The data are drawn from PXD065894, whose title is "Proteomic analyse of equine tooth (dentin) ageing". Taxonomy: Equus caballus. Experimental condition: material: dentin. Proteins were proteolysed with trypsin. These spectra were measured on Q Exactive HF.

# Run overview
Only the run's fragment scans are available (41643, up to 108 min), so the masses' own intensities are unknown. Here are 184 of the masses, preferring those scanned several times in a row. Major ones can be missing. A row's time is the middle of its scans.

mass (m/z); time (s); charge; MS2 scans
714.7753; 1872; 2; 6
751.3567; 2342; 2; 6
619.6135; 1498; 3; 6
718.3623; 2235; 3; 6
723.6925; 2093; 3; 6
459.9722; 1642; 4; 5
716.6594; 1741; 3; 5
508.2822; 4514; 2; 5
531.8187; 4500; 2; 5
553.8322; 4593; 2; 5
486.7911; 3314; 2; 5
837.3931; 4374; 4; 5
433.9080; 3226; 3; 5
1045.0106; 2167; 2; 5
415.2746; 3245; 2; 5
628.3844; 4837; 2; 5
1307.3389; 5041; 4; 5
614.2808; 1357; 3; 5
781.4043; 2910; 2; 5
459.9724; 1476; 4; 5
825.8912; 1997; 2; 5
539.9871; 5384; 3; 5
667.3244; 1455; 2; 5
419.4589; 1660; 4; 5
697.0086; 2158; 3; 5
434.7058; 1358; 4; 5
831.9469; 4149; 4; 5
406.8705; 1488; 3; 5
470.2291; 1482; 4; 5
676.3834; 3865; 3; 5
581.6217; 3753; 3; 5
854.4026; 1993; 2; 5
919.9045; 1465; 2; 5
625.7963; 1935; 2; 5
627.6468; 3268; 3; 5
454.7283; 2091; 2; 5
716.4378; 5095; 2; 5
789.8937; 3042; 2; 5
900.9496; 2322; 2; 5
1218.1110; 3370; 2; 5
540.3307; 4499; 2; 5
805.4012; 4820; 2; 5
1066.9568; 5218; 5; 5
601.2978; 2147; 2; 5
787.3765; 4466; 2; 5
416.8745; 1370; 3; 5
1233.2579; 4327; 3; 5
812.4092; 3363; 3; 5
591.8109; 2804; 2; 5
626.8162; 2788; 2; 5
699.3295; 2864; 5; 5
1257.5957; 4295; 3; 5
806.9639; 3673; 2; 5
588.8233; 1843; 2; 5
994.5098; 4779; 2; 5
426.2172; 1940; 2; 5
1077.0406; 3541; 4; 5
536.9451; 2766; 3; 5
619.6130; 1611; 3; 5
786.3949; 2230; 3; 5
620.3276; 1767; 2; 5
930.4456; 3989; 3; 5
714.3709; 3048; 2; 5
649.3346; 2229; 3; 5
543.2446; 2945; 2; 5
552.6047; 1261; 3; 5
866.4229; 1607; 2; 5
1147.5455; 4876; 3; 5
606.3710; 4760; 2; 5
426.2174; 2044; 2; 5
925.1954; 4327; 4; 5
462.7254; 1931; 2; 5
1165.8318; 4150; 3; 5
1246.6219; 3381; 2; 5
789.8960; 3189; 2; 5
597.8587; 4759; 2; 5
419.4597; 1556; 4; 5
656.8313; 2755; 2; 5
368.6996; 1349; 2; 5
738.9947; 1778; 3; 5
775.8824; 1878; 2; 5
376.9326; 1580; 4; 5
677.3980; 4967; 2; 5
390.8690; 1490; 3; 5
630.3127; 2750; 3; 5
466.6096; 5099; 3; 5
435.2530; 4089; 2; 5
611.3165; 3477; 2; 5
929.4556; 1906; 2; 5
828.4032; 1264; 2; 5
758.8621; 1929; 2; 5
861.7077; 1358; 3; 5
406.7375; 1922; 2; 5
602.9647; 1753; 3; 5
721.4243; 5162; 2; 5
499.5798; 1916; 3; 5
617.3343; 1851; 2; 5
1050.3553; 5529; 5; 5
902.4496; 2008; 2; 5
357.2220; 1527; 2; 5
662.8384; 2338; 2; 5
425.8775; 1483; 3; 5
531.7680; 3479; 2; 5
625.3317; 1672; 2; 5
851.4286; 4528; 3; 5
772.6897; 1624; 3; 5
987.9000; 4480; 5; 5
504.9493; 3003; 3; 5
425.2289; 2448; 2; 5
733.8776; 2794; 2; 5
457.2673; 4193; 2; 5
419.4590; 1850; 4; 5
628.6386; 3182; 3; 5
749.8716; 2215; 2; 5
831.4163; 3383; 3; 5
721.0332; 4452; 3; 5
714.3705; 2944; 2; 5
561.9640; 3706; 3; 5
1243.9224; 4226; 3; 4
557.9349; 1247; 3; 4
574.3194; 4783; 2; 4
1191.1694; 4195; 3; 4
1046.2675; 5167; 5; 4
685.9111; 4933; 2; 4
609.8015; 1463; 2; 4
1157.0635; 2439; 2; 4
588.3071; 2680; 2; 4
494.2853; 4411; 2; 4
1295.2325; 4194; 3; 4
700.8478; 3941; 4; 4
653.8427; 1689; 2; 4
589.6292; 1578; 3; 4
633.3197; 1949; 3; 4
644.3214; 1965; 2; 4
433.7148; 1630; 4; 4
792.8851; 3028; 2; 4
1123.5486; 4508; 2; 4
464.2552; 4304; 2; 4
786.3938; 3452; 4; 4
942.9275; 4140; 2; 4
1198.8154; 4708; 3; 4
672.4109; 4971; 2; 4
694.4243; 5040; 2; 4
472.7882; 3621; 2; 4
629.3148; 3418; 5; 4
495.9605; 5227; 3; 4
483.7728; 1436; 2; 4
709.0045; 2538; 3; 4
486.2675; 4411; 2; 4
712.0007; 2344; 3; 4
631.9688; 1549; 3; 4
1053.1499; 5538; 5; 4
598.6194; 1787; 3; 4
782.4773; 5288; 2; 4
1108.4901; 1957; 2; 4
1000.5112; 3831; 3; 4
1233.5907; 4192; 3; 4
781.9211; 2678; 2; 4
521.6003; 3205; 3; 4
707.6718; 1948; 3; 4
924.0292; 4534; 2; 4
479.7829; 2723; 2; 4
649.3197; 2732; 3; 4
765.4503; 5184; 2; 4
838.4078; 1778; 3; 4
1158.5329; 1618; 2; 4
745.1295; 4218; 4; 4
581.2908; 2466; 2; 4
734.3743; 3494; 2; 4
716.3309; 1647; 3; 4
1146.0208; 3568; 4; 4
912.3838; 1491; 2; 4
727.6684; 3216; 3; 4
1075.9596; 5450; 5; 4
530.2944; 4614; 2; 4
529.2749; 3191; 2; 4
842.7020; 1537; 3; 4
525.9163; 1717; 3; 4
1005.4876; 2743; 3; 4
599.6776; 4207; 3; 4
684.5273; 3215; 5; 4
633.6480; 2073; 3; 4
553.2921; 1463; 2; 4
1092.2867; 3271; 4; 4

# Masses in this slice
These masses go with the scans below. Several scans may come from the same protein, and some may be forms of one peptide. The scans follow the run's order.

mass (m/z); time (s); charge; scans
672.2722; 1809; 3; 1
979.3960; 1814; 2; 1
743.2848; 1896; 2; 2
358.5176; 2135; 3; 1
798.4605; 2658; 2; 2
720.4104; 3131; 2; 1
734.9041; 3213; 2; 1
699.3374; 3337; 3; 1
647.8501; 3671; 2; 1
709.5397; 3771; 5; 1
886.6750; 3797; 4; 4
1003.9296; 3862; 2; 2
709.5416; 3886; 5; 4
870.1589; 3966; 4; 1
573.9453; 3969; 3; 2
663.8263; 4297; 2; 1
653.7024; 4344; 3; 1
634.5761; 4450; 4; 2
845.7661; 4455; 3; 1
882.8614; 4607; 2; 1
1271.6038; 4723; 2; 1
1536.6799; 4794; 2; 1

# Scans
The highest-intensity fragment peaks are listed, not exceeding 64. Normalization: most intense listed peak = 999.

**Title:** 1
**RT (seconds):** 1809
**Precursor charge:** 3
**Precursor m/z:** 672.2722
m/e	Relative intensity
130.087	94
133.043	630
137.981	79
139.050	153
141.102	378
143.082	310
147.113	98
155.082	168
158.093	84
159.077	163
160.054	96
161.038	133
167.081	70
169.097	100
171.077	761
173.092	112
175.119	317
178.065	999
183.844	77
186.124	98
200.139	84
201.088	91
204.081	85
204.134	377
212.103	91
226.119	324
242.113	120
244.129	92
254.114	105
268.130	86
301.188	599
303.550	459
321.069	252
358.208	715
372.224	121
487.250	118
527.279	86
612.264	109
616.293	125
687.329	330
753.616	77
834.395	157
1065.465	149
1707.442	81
Best hit: C(+57.02)C(+57.02)GAEDKEAC(+57.02)FAEEGPK(+57.02) (0.60); else C(+57.02)C(+57.02)GAEDKEAC(+57.02)FAEE(+57.02)GPK (0.05); else other (0.35)
Ions assigned under the best match: 133.043: a1 | 186.124: y1-H2O | 204.134: y1 | 244.129: y4^2 | 301.188: y2 | 321.069: b2 | 358.208: y3 | 487.250: y4 | 616.293: y5 | 687.329: y6 | 834.395: y7 | 1065.465: y9

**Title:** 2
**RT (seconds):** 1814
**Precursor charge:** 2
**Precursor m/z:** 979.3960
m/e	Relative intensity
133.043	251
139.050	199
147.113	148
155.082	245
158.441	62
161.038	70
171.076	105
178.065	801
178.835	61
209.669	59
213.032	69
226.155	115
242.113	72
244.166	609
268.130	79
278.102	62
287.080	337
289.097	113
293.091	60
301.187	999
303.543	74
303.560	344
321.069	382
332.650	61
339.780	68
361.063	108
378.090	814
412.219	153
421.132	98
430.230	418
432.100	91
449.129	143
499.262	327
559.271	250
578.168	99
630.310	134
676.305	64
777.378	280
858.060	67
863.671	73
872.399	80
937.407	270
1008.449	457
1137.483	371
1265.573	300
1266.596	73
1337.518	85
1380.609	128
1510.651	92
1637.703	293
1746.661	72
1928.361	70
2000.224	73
Best hit: C(+57.02)C(+57.02)GAEDKEAC(+57.02)FAEEGPK (0.99)
Ions assigned: 133.043: a1 | 147.113: y1 | 155.082: internal GP | 226.155: y2-H2O | 244.166: y2 | 289.097: internal C(+57.02)GA | 301.187: y3 | 321.069: b2 | 378.090: b3 | 412.219: y4-H2O | 421.132: a4 | 430.230: y4 | 449.129: b4 | 559.271: y5 | 578.168: b5 | 630.310: y6 | 777.378: y7 | 937.407: y8 | 1008.449: y9 | 1137.483: y10 | 1265.573: y11 | 1380.609: y12 | 1637.703: y15

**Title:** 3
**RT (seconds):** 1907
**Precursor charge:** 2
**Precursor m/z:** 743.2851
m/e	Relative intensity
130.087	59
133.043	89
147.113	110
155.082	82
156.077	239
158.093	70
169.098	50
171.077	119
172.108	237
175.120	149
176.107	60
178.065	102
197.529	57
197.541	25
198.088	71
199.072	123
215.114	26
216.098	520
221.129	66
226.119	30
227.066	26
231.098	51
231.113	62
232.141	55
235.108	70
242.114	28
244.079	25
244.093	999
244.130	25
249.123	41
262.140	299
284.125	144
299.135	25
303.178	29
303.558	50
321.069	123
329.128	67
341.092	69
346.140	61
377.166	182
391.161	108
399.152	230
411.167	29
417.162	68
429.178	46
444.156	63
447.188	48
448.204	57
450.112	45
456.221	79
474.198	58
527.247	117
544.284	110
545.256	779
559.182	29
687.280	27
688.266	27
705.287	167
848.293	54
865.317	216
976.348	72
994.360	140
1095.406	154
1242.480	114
Best hit: (+57.02)-ADFTEC(+57.02)C(+57.02)PADDK (0.70); else other (0.30)
Ions assigned: 130.087: y1-NH3 | 133.043: imm C(cam) | 147.113: y1 | 169.098: internal PA | 216.098: a2 | 221.129: internal FT-CO | 231.098: internal TE | 231.113: internal FT-H2O | 244.093: b2 | 244.130: y2-H2O | 249.123: internal FT | 262.140: y2 | 284.125: internal PAD | 321.069: internal C(+57.02)C(+57.02) | 329.128: internal C(+57.02)PA | 377.166: y3 | 391.161: b3 | 399.152: internal PADD | 444.156: internal C(+57.02)PAD | 448.204: y4 | 450.112: internal EC(+57.02)C(+57.02) | 474.198: b4-H2O | 527.247: y5-H2O | 545.256: y5 | 687.280: y6-H2O | 688.266: y6-NH3 | 705.287: y6 | 848.293: y7-NH3 | 865.317: y7 | 976.348: y8-H2O | 994.360: y8 | 1095.406: y9 | 1242.480: y10

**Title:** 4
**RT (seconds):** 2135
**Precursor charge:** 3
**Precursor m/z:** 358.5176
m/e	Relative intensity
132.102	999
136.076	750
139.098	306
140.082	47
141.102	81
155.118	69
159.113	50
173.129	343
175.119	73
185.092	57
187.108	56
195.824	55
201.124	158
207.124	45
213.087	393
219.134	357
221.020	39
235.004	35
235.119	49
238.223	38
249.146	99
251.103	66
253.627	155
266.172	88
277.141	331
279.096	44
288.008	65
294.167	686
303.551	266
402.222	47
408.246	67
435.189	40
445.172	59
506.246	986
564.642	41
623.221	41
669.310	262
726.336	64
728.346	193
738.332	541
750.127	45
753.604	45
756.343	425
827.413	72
Best hit: RHPDYSVSL (0.99)
Ions assigned: 132.102: y1 | 136.076: imm Y | 185.092: internal PD-CO | 187.108: b3-H2O^2 | 201.124: y2-H2O | 207.124: internal HP-CO | 213.087: internal PD | 219.134: y2 | 235.119: internal HP | 251.103: internal YS | 253.627: b4^2 | 266.172: a2 | 277.141: b2-NH3 | 279.096: internal DY | 294.167: b2 | 506.246: b4 | 669.310: b5 | 728.346: a6 | 738.332: b6-H2O | 756.343: b6

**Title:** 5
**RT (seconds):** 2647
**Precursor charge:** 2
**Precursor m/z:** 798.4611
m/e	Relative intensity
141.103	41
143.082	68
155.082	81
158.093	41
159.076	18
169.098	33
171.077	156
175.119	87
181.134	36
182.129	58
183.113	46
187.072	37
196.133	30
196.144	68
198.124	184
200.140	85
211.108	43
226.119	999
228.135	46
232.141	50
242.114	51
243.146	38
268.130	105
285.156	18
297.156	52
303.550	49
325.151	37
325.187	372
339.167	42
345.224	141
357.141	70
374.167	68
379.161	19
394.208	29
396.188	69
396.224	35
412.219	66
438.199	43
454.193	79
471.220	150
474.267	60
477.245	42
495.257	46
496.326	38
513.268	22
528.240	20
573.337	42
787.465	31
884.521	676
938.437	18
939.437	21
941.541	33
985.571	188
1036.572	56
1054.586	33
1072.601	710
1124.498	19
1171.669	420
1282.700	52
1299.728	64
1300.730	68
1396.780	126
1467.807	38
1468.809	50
Best hit: KAPQVSTPTLVEIGR (0.99)
Ions assigned: 141.103: internal AP-CO | 158.093: y1-NH3 | 169.098: internal AP | 175.119: y1 | 182.129: b2-H2O | 183.113: b2-NH3 | 198.124: internal PQ-CO | 200.140: b2 | 226.119: internal PQ | 228.135: internal QV | 232.141: y2 | 297.156: internal APQ | 325.187: internal PQV | 345.224: y3 | 396.224: b8-H2O^2 | 412.219: internal PQVS | 474.267: y4 | 513.268: internal PQVST | 573.337: y5 | 787.465: y7 | 884.521: y8 | 985.571: y9 | 1054.586: y10-H2O | 1072.601: y10 | 1171.669: y11 | 1282.700: y12-NH3 | 1299.728: y12 | 1300.730: y12 iso1 | 1396.780: y13 | 1467.807: y14 | 1468.809: y14 iso1

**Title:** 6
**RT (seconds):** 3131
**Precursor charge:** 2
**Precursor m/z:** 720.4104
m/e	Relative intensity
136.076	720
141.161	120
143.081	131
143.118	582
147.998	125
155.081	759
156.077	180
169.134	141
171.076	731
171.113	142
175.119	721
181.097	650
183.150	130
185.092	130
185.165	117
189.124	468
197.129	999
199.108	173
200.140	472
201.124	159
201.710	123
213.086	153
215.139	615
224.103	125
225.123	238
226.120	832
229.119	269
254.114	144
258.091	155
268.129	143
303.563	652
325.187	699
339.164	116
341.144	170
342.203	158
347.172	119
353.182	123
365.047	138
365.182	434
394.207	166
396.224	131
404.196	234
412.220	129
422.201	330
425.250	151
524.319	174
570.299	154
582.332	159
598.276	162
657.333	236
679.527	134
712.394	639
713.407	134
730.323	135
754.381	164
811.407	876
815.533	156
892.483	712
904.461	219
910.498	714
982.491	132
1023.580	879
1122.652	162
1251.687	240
Best hit: KAPQVSTPTLVEIG (0.99)
Ions assigned: 171.113: y2-H2O | 189.124: y2 | 200.140: b2 | 325.187: internal PQV | 342.203: internal LVE | 396.224: b8-H2O^2 | 412.220: internal PQVS | 425.250: b4 | 524.319: b5 | 712.394: b7 | 892.483: b9-H2O | 910.498: b9 | 1023.580: b10 | 1122.652: b11 | 1251.687: b12

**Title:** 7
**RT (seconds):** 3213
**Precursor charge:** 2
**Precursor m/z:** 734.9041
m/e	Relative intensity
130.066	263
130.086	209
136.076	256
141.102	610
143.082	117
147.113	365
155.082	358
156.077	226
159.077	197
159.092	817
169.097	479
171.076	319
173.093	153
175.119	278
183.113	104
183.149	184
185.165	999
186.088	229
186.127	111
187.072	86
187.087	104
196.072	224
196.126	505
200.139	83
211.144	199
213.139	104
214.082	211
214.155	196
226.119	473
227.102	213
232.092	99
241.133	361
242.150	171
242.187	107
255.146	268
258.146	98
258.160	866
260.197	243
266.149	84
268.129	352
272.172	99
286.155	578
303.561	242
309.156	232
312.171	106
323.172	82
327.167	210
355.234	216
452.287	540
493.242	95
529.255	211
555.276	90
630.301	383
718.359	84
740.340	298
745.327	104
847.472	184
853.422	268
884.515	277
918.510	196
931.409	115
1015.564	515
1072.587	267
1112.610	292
Best hit: WVAPPAGTGC(+57.02)VILK (0.99)
Ions assigned: 130.086: y1-NH3 | 147.113: y1 | 159.092: imm W | 226.119: internal PAG | 242.187: y2-H2O | 258.160: a2 | 260.197: y2 | 266.149: internal APP | 286.155: b2 | 323.172: internal PPAG | 327.167: internal PAGT | 847.472: y8 | 918.510: y9 | 1015.564: y10 | 1112.610: y11

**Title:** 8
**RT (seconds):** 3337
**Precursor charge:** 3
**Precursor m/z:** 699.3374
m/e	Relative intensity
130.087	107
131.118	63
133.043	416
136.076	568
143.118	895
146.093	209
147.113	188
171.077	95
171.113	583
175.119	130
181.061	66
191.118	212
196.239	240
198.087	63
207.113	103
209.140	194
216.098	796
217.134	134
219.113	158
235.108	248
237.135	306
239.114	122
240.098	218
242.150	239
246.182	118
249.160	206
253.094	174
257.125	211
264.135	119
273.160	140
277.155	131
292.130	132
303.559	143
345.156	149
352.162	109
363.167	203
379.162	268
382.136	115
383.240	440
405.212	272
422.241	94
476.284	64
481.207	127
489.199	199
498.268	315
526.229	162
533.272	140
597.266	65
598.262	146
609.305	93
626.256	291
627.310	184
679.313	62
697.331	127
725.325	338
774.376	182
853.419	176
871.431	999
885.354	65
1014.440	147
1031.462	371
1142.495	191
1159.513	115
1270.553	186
Best hit: VAFSQYLQQC(+57.02)PFEDHVK (0.99)
Ions assigned: 130.087: y1-NH3 | 133.043: imm C(cam) | 136.076: imm Y | 143.118: a2 | 147.113: y1 | 171.113: b2 | 191.118: internal AF-CO | 198.087: internal SQ-H2O | 207.113: internal FS-CO | 209.140: internal HV-CO | 216.098: internal SQ | 219.113: internal AF | 235.108: internal FS | 237.135: internal HV | 242.150: internal LQ | 246.182: y2 | 249.160: internal YL-CO | 253.094: internal DH | 257.125: internal QQ | 264.135: internal QY-CO | 277.155: internal YL | 292.130: internal QY | 345.156: internal FSQ-H2O | 352.162: internal DHV | 363.167: internal FSQ | 379.162: internal SQY | 382.136: internal EDH | 383.240: y3 | 405.212: b4 | 481.207: internal EDHV | 489.199: internal PFED | 498.268: y4 | 526.229: internal FSQY | 533.272: b5 | 609.305: y5-H2O | 626.256: internal PFEDH | 627.310: y5 | 679.313: b6-NH3 | 725.325: internal PFEDHV | 774.376: y6 | 853.419: y7-H2O | 871.431: y7 | 1014.440: y8-NH3 | 1031.462: y8 | 1142.495: y9-NH3 | 1159.513: y9 | 1270.553: y10-NH3

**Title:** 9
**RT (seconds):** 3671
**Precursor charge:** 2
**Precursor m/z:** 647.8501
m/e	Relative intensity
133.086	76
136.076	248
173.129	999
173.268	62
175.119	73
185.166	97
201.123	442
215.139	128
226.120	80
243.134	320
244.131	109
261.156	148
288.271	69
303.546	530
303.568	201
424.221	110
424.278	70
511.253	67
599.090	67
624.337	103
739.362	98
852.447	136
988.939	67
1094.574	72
Best hit: SLLELDLSYNK (0.99)
Ions assigned: 136.076: imm Y | 173.129: a2 | 201.123: b2 | 215.139: internal LE-CO | 243.134: internal LE | 244.131: y2-NH3 | 261.156: y2 | 424.221: y3 | 511.253: y4 | 624.337: y5 | 739.362: y6 | 852.447: y7 | 1094.574: y9

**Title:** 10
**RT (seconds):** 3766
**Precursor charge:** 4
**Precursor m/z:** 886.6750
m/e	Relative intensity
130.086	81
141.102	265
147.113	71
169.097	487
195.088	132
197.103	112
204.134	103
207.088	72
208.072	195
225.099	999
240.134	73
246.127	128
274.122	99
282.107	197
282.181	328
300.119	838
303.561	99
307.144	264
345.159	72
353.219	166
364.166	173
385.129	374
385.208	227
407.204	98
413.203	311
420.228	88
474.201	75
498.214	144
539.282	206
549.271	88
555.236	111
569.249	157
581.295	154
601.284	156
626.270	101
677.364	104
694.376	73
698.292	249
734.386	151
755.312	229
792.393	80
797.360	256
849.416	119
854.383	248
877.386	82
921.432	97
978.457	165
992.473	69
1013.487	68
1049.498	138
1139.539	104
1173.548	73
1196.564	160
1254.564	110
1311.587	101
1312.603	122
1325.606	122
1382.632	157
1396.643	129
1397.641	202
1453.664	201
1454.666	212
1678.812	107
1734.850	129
Best hit: none found

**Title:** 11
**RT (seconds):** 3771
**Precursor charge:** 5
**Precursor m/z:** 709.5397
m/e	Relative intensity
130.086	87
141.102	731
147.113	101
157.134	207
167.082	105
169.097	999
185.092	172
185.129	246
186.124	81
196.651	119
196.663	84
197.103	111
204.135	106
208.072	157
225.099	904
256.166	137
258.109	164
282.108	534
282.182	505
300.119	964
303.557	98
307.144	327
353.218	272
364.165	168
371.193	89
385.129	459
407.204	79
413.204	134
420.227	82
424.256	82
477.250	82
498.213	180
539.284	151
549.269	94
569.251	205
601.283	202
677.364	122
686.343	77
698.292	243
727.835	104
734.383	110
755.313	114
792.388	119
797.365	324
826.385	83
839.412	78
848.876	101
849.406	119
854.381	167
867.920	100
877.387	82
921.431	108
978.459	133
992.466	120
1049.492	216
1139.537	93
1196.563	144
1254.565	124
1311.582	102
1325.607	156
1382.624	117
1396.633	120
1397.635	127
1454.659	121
Best hit: SHC(+57.02)IAEVKE(+57.02)DDLPSDLPALAADFAEDKEIC(+57.02)K (0.15); else SHC(+57.02)IAE(+57.02)VKEDDLPSDLPALAADFAEDKEIC(+57.02)K (0.15); else SHC(+57.02)IAEVK(+57.02)EDDLPSDLPALAADFAEDKEIC(+57.02)K (0.15); else SHC(+57.02)IAEVKED(+57.02)DLPSDLPALAADFAEDKEIC(+57.02)K (0.10); else other (0.45)
Ions assigned under the best match: 130.086: y1-NH3 | 147.113: y1 | 197.103: a2 | 225.099: b2 | 256.166: internal ALA | 258.109: internal AAD | 282.108: internal PSD-H2O | 282.182: internal LPA | 300.119: internal PSD | 307.144: y2 | 353.218: internal PALA | 371.193: internal LAAD | 385.129: b3 | 413.204: internal DLPS | 420.227: y3 | 424.256: internal PALAA | 498.213: b4 | 539.284: internal PALAAD | 549.269: y4 | 569.251: b5 | 677.364: y5 | 698.292: b6 | 727.835: b12^2 | 792.388: y6 | 797.365: b7 | 839.412: y15^2 | 877.387: b15^2 | 921.431: y7 | 992.466: y8 | 1139.537: y9 | 1254.565: y10 | 1325.607: y11 | 1396.633: y12 | 1397.635: y12 iso1 | 1454.659: b12

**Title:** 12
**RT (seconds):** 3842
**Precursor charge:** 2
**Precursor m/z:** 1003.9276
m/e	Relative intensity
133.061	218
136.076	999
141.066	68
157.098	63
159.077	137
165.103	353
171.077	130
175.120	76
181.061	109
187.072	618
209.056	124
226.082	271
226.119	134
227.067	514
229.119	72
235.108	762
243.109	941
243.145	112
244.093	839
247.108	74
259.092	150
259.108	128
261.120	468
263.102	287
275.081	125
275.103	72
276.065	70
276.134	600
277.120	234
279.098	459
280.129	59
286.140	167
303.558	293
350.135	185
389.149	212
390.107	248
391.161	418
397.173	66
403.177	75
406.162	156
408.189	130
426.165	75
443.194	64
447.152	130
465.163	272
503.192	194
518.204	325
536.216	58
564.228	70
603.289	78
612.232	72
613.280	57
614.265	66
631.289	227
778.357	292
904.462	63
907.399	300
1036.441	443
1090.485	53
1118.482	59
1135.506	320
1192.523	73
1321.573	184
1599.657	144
Best hit: KNC(+57.02)DLFEEVGEYDFQN (0.99)
Ions assigned: 133.061: y1 | 136.076: imm Y | 226.119: b2-NH3 | 243.109: y2-H2O | 243.145: b2 | 244.093: y2-NH3 | 261.120: y2 | 286.140: internal EVG | 350.135: internal GEY | 389.149: internal C(+57.02)DL | 390.107: internal NC(+57.02)D | 391.161: y3-NH3 | 403.177: b3 | 406.162: internal FEE | 408.189: y3 | 426.165: internal YDF | 465.163: internal GEYD | 503.192: internal NC(+57.02)DL | 518.204: b4 | 536.216: internal C(+57.02)DLF | 603.289: a5 | 613.280: b5-H2O | 614.265: b5-NH3 | 631.289: b5 | 778.357: b6 | 907.399: b7 | 1036.441: b8 | 1118.482: b9-NH3 | 1135.506: b9 | 1192.523: b10 | 1321.573: b11 | 1599.657: b13

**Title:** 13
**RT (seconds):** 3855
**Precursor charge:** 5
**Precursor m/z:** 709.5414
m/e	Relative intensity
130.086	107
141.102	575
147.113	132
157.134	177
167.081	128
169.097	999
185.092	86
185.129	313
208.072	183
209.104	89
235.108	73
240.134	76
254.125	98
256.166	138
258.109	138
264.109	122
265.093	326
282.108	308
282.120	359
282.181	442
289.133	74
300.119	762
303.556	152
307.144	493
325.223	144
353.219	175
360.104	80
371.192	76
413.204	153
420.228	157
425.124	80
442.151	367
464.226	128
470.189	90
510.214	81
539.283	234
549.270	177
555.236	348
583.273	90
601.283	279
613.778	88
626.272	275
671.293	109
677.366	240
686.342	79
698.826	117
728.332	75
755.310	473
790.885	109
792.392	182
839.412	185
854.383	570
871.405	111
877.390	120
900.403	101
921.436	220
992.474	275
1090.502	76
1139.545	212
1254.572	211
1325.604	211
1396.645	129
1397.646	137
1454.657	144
Best hit: (+57.02)-SHC(+57.02)IAEVKEDDLPSDLPALAADFAEDKEIC(+57.02)K (0.70); else other (0.30)
Ions assigned: 130.086: y1-NH3 | 141.102: internal PA-CO | 147.113: y1 | 157.134: internal IA-CO | 167.081: internal PS-H2O | 169.097: internal PA | 185.092: internal PS | 185.129: internal IA | 254.125: a2 | 256.166: internal ALA | 258.109: internal AAD | 264.109: b2-H2O | 282.108: internal PSD-H2O | 282.120: b2 | 282.181: internal LPA | 289.133: y2-H2O | 300.119: internal PSD | 307.144: y2 | 353.219: internal PALA | 360.104: internal EDD | 371.192: internal LAAD | 413.204: internal DLPS | 420.228: y3 | 442.151: b3 | 539.283: internal PALAAD | 549.270: y4 | 555.236: b4 | 613.778: b10^2 | 626.272: b5 | 671.293: b11^2 | 677.366: y5 | 698.826: y12^2 | 755.310: b6 | 790.885: y14^2 | 792.392: y6 | 839.412: y15^2 | 854.383: b7 | 877.390: b15^2 | 921.436: y7 | 992.474: y8 | 1139.545: y9 | 1254.572: y10 | 1325.604: y11 | 1396.645: y12 | 1397.646: y12 iso1 | 1454.657: b12

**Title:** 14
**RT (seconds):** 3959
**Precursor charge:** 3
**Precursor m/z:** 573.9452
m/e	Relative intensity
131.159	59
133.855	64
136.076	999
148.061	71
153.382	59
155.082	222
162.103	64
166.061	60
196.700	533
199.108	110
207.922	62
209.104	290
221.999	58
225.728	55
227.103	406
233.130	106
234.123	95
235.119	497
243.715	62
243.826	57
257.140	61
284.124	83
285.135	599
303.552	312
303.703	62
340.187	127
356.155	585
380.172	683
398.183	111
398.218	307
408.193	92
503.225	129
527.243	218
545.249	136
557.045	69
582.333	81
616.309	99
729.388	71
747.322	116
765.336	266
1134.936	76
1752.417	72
Best hit: HPYFYGPELLFHAE (0.99)
Ions assigned: 136.076: imm Y | 148.061: y1 | 155.082: internal GP | 199.108: internal PE-CO | 209.104: internal HA | 227.103: internal PE | 235.119: b2 | 257.140: internal FH-CO | 284.124: internal GPE | 285.135: internal FH | 340.187: internal PEL | 356.155: y3 | 380.172: b3-H2O | 398.183: b3 | 398.218: internal LFH | 408.193: internal PYF | 503.225: y4 | 527.243: b4-H2O | 545.249: b4 | 616.309: y5 | 729.388: y6 | 747.322: b6-H2O | 765.336: b6

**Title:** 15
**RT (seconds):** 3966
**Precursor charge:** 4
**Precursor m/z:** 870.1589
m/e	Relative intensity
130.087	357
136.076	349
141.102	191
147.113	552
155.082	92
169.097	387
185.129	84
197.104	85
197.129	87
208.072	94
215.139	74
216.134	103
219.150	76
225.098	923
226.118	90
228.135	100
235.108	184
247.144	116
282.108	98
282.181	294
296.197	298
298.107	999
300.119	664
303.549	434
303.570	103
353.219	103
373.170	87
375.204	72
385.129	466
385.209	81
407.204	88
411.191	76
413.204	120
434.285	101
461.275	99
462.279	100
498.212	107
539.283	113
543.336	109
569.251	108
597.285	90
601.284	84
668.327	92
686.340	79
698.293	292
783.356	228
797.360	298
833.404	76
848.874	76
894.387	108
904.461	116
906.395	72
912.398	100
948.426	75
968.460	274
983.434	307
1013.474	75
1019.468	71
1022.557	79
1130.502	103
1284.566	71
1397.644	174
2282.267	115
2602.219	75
Best hit: SHC(+57.02)IAEVKEDDLPSDLPALAADFAEDKEIC(+47.98)K (0.90)
Ions assigned: 130.087: y1-NH3 | 141.102: internal PA-CO | 147.113: y1 | 169.097: internal PA | 185.129: internal IA | 197.104: a2 | 225.098: b2 | 282.108: internal PSD-H2O | 282.181: internal LPA | 298.107: y2 | 300.119: internal PSD | 353.219: internal PALA | 373.170: internal KED | 385.129: b3 | 411.191: y3 | 413.204: internal DLPS | 498.212: b4 | 539.283: internal PALAAD | 569.251: b5 | 668.327: y5 | 698.293: b6 | 783.356: y6 | 797.360: b7 | 848.874: b15^2 | 894.387: y7-H2O | 912.398: y7 | 983.434: y8 | 1130.502: y9 | 1397.644: b12

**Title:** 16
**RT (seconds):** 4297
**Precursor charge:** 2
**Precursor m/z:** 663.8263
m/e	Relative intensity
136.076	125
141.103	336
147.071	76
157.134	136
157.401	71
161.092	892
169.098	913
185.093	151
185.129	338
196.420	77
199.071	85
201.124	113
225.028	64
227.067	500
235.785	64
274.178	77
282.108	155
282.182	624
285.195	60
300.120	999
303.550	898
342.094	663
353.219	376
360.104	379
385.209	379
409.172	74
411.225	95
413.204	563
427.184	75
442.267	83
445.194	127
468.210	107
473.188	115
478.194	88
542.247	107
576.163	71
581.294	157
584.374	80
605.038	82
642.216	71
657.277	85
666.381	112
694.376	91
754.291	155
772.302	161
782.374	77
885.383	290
Best hit: EDDLPSDLPALAA (0.99)
Ions assigned: 161.092: y2 | 227.067: b2-H2O | 274.178: y3 | 282.108: internal PSD-H2O | 282.182: internal LPA | 300.120: internal PSD | 342.094: b3-H2O | 353.219: internal PALA | 360.104: b3 | 413.204: internal DLPS | 442.267: y5 | 445.194: a4 | 473.188: b4 | 581.294: internal PSDLPA | 657.277: b6 | 754.291: b7-H2O | 772.302: b7 | 885.383: b8

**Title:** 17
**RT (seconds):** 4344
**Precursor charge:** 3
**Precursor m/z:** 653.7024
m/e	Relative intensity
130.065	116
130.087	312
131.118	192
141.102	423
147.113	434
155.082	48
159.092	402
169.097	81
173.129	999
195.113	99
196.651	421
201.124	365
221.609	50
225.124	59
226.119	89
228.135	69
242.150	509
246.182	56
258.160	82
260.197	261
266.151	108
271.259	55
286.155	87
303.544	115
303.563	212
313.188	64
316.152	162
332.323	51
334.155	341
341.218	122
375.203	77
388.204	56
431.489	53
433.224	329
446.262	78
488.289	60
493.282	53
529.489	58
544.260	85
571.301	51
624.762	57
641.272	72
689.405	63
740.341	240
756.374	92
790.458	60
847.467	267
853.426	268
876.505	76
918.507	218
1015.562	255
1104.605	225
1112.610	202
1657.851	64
Best hit: IQVFWVAPPAGTGC(+57.02)VILK via the M+3 peak (0.99)
Ions assigned: 130.087: y1-NH3 | 147.113: y1 | 159.092: imm W | 225.124: b2-NH3 | 226.119: internal PAG | 242.150: b2 | 260.197: y2 | 266.151: internal APP | 341.218: b3 | 375.203: internal QVF | 433.224: internal VFW | 488.289: b4 | 689.405: y6 | 790.458: y7 | 847.467: y8 | 918.507: y9 | 1015.562: y10 | 1112.610: y11

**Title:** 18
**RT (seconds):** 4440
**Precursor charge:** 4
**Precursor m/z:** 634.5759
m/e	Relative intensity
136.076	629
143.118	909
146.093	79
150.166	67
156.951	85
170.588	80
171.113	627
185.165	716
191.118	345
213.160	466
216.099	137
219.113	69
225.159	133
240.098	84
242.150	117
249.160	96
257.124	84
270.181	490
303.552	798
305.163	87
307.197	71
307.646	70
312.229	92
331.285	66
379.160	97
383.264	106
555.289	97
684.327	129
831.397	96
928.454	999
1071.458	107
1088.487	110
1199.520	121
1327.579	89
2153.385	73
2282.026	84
Best hit: GLVLVAFSQYLQQC(+57.02)PFEDH(+57.02)VK (0.30); else GLVLVAFSQYLQQC(+57.02)PFED(+57.02)HVK (0.05); else other (0.65)
Ions assigned under the best match: 136.076: imm Y | 143.118: a2 | 171.113: b2 | 185.165: internal LV-CO | 191.118: internal AF-CO | 213.160: internal LV | 216.099: internal SQ | 219.113: internal AF | 242.150: internal LQ | 257.124: internal QQ | 270.181: b3 | 312.229: internal VLV | 379.160: internal SQY | 383.264: b4 | 555.289: y4 | 684.327: y5 | 831.397: y6 | 928.454: y7 | 1071.458: y8-NH3 | 1088.487: y8 | 1199.520: y9-NH3 | 1327.579: y10-NH3

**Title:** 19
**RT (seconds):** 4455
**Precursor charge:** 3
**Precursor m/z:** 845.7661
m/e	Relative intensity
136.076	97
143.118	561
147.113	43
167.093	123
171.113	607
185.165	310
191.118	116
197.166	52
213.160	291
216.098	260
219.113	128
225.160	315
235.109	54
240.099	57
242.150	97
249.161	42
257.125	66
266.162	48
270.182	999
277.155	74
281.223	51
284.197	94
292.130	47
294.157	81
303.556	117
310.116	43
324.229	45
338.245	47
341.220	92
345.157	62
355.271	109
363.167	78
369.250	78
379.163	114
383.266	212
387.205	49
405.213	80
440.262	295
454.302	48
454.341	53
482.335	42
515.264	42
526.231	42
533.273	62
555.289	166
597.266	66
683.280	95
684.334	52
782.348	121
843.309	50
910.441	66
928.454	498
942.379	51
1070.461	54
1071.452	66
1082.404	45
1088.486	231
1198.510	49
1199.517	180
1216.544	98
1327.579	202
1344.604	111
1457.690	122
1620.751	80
Best hit: GLVLVAFSQYLQQC(+57.02)PFEDH(+57.02)VK (0.70); else other (0.30)
Ions assigned: 136.076: imm Y | 143.118: a2 | 147.113: y1 | 171.113: b2 | 185.165: internal LV-CO | 191.118: internal AF-CO | 213.160: internal LV | 216.098: internal SQ | 219.113: internal AF | 235.109: internal FS | 242.150: internal LQ | 249.161: internal YL-CO | 257.125: internal QQ | 266.162: internal H(+57.02)V-CO | 270.182: b3 | 277.155: internal YL | 284.197: internal LVA | 292.130: internal QY | 294.157: internal H(+57.02)V | 310.116: internal DH(+57.02) | 345.157: internal FSQ-H2O | 355.271: a4 | 363.167: internal FSQ | 379.163: internal SQY | 383.266: b4 | 405.213: internal QYL | 440.262: y3 | 454.341: a5 | 482.335: b5 | 526.231: internal FSQY | 533.273: internal QYLQ | 555.289: y4 | 683.280: internal PFEDH(+57.02) | 684.334: y5 | 782.348: internal PFEDH(+57.02)V | 910.441: y7-H2O | 928.454: y7 | 1071.452: y8-NH3 | 1088.486: y8 | 1199.517: y9-NH3 | 1216.544: y9 | 1327.579: y10-NH3 | 1344.604: y10 | 1457.690: y11 | 1620.751: y12

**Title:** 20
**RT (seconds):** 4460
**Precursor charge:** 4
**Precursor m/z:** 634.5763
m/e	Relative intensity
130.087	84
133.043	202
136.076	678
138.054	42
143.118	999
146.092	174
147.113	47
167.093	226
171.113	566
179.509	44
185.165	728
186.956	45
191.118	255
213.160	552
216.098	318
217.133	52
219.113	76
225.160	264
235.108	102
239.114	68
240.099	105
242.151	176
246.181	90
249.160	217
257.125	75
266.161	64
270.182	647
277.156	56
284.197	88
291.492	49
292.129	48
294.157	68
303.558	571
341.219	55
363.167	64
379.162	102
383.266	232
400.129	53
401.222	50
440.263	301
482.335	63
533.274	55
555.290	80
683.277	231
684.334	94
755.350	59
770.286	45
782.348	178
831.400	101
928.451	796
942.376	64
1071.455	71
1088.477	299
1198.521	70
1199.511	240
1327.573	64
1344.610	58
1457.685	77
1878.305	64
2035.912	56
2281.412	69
Best hit: GLVLVAFSQYLQQC(+57.02)PFEDH(+57.02)VK (0.75); else other (0.25)
Ions assigned: 130.087: y1-NH3 | 133.043: imm C(cam) | 136.076: imm Y | 143.118: a2 | 147.113: y1 | 171.113: b2 | 185.165: internal LV-CO | 191.118: internal AF-CO | 213.160: internal LV | 216.098: internal SQ | 219.113: internal AF | 235.108: internal FS | 242.151: internal LQ | 246.181: y2 | 249.160: internal YL-CO | 257.125: internal QQ | 266.161: internal H(+57.02)V-CO | 270.182: b3 | 277.156: internal YL | 284.197: internal LVA | 292.129: internal QY | 294.157: internal H(+57.02)V | 363.167: internal FSQ | 379.162: internal SQY | 383.266: b4 | 440.263: y3 | 482.335: b5 | 533.274: internal QYLQ | 555.290: y4 | 683.277: internal PFEDH(+57.02) | 684.334: y5 | 782.348: internal PFEDH(+57.02)V | 831.400: y6 | 928.451: y7 | 1071.455: y8-NH3 | 1088.477: y8 | 1199.511: y9-NH3 | 1327.573: y10-NH3 | 1344.610: y10 | 1457.685: y11

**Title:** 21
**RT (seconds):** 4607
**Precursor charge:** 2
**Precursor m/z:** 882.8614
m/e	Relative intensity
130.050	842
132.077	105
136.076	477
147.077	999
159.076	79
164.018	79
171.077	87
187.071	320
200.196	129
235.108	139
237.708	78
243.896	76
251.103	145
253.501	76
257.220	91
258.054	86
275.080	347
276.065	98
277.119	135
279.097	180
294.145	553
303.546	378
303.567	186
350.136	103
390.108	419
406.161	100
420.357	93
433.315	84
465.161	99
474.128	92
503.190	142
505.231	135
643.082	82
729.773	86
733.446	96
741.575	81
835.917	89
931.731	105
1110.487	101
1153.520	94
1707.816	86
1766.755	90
Best hit: NC(+57.02)DLFEEVGEYDFQ (0.85); else other (0.15)
Ions assigned: 130.050: y1-NH3 | 136.076: imm Y | 147.077: y1 | 159.076: internal GE-CO | 187.071: internal GE | 251.103: internal YD-CO | 258.054: b2-NH3 | 275.080: b2 | 276.065: internal C(+57.02)D | 277.119: y2-NH3 | 279.097: internal YD | 294.145: y2 | 350.136: internal GEY | 390.108: b3 | 406.161: internal FEE | 465.161: internal GEYD | 503.190: b4 | 505.231: internal DLFE

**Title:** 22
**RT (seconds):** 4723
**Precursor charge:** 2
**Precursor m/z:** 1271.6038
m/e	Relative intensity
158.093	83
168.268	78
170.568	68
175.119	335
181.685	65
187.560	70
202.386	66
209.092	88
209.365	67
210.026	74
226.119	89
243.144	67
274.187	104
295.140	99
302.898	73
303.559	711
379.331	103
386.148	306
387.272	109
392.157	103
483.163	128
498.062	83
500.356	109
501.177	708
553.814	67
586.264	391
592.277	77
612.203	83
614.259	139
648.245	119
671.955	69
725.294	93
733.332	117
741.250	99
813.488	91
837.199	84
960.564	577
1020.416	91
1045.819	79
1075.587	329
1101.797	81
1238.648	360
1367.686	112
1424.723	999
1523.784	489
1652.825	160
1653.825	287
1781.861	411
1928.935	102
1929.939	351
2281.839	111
Best hit: KN(-17.03)C(+57.02)DLFEEVGEYDFQNALIVR (0.35); else other (0.65)
Ions assigned: 158.093: y1-NH3 | 175.119: y1 | 209.092: b2-NH3 | 226.119: b2 | 274.187: y2 | 386.148: b3 | 387.272: y3 | 483.163: b4-H2O | 500.356: y4 | 501.177: b4 | 586.264: a5 | 614.259: b5 | 725.294: b12-H2O^2 | 813.488: y7 | 960.564: y8 | 1075.587: y9 | 1238.648: y10 | 1367.686: y11 | 1424.723: y12 | 1523.784: y13 | 1652.825: y14 | 1653.825: y14 iso1 | 1781.861: y15 | 1928.935: y16

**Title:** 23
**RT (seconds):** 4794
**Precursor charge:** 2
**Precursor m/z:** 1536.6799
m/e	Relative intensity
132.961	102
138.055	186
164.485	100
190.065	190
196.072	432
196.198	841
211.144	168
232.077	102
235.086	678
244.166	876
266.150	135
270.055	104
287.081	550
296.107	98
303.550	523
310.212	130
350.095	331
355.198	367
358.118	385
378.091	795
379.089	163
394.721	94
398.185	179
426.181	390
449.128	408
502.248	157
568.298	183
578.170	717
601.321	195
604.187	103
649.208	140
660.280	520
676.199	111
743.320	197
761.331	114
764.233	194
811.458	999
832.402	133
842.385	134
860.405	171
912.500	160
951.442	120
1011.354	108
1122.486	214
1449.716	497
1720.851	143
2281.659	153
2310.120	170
Best hit: (+57.02)-C(+57.02)C(+57.02)AEADPPAC(+57.02)YATVFDQFTPLVEEPK (0.40); else other (0.60)
Ions assigned: 190.065: a1 | 211.144: internal PL | 232.077: internal C(+57.02)A | 244.166: y2 | 266.150: internal PPA | 310.212: internal PLV | 350.095: a2 | 355.198: y3-H2O | 378.091: b2 | 426.181: internal PPAC(+57.02) | 449.128: b3 | 502.248: y4 | 568.298: internal PLVEE | 578.170: b4 | 601.321: y5 | 649.208: b5 | 660.280: internal PPAC(+57.02)YA | 764.233: b6 | 811.458: y7 | 912.500: y8 | 1449.716: y12

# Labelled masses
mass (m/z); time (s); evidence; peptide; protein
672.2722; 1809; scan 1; C(+57.02)C(+57.02)GAEDKEAC(+57.02)FAEEGPK(+57.02) (uncertain); a variant or close relative of ALB, if the peptide is right
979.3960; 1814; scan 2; C(+57.02)C(+57.02)GAEDKEAC(+57.02)FAEEGPK; a variant or close relative of ALB
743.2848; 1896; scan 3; (+57.02)-ADFTEC(+57.02)C(+57.02)PADDK (uncertain); ALB, if the peptide is right
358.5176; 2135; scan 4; RHPDYSVSL; ALB
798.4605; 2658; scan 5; KAPQVSTPTLVEIGR; ALB
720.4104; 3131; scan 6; KAPQVSTPTLVEIG; ALB
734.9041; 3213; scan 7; WVAPPAGTGC(+57.02)VILK; SPON1
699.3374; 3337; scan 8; VAFSQYLQQC(+57.02)PFEDHVK; ALB
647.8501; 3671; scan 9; SLLELDLSYNK; LUM
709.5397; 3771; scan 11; SHC(+57.02)IAEVKE(+57.02)DDLPSDLPALAADFAEDKEIC(+57.02)K (only a guess); ALB, if the peptide is right
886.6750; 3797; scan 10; unknown; -
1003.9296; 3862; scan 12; KNC(+57.02)DLFEEVGEYDFQN; ALB
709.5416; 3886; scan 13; (+57.02)-SHC(+57.02)IAEVKEDDLPSDLPALAADFAEDKEIC(+57.02)K (uncertain); ALB, if the peptide is right
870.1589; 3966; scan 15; SHC(+57.02)IAEVKEDDLPSDLPALAADFAEDKEIC(+47.98)K; ALB
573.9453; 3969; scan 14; HPYFYGPELLFHAE; ALB
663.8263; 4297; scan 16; EDDLPSDLPALAA; ALB
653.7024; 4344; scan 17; IQVFWVAPPAGTGC(+57.02)VILK via the M+3 peak; SPON1
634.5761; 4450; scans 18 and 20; GLVLVAFSQYLQQC(+57.02)PFEDH(+57.02)VK (uncertain); ALB, if the peptide is right
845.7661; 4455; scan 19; GLVLVAFSQYLQQC(+57.02)PFEDH(+57.02)VK (uncertain); ALB, if the peptide is right
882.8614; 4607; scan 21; NC(+57.02)DLFEEVGEYDFQ; ALB
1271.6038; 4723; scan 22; KN(-17.03)C(+57.02)DLFEEVGEYDFQNALIVR (only a guess); ALB, if the peptide is right
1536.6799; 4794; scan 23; (+57.02)-C(+57.02)C(+57.02)AEADPPAC(+57.02)YATVFDQFTPLVEEPK (only a guess); a variant or close relative of ALB, if the peptide is right

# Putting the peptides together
- Scans 2, 4, 5, 6, 8, 12, 14, 15, 16 and 21: 10 peptides of Albumin (ALB, P35747) or of its close relatives. Scans 1, 3, 11, 13, 18, 19, 20, 22 and 23 may belong here too.
- Scans 7 and 17: 2 peptides of Spondin-1 (SPON1, A0A9L0RRE8). These scans cover residues 143-160 of its 746 residues.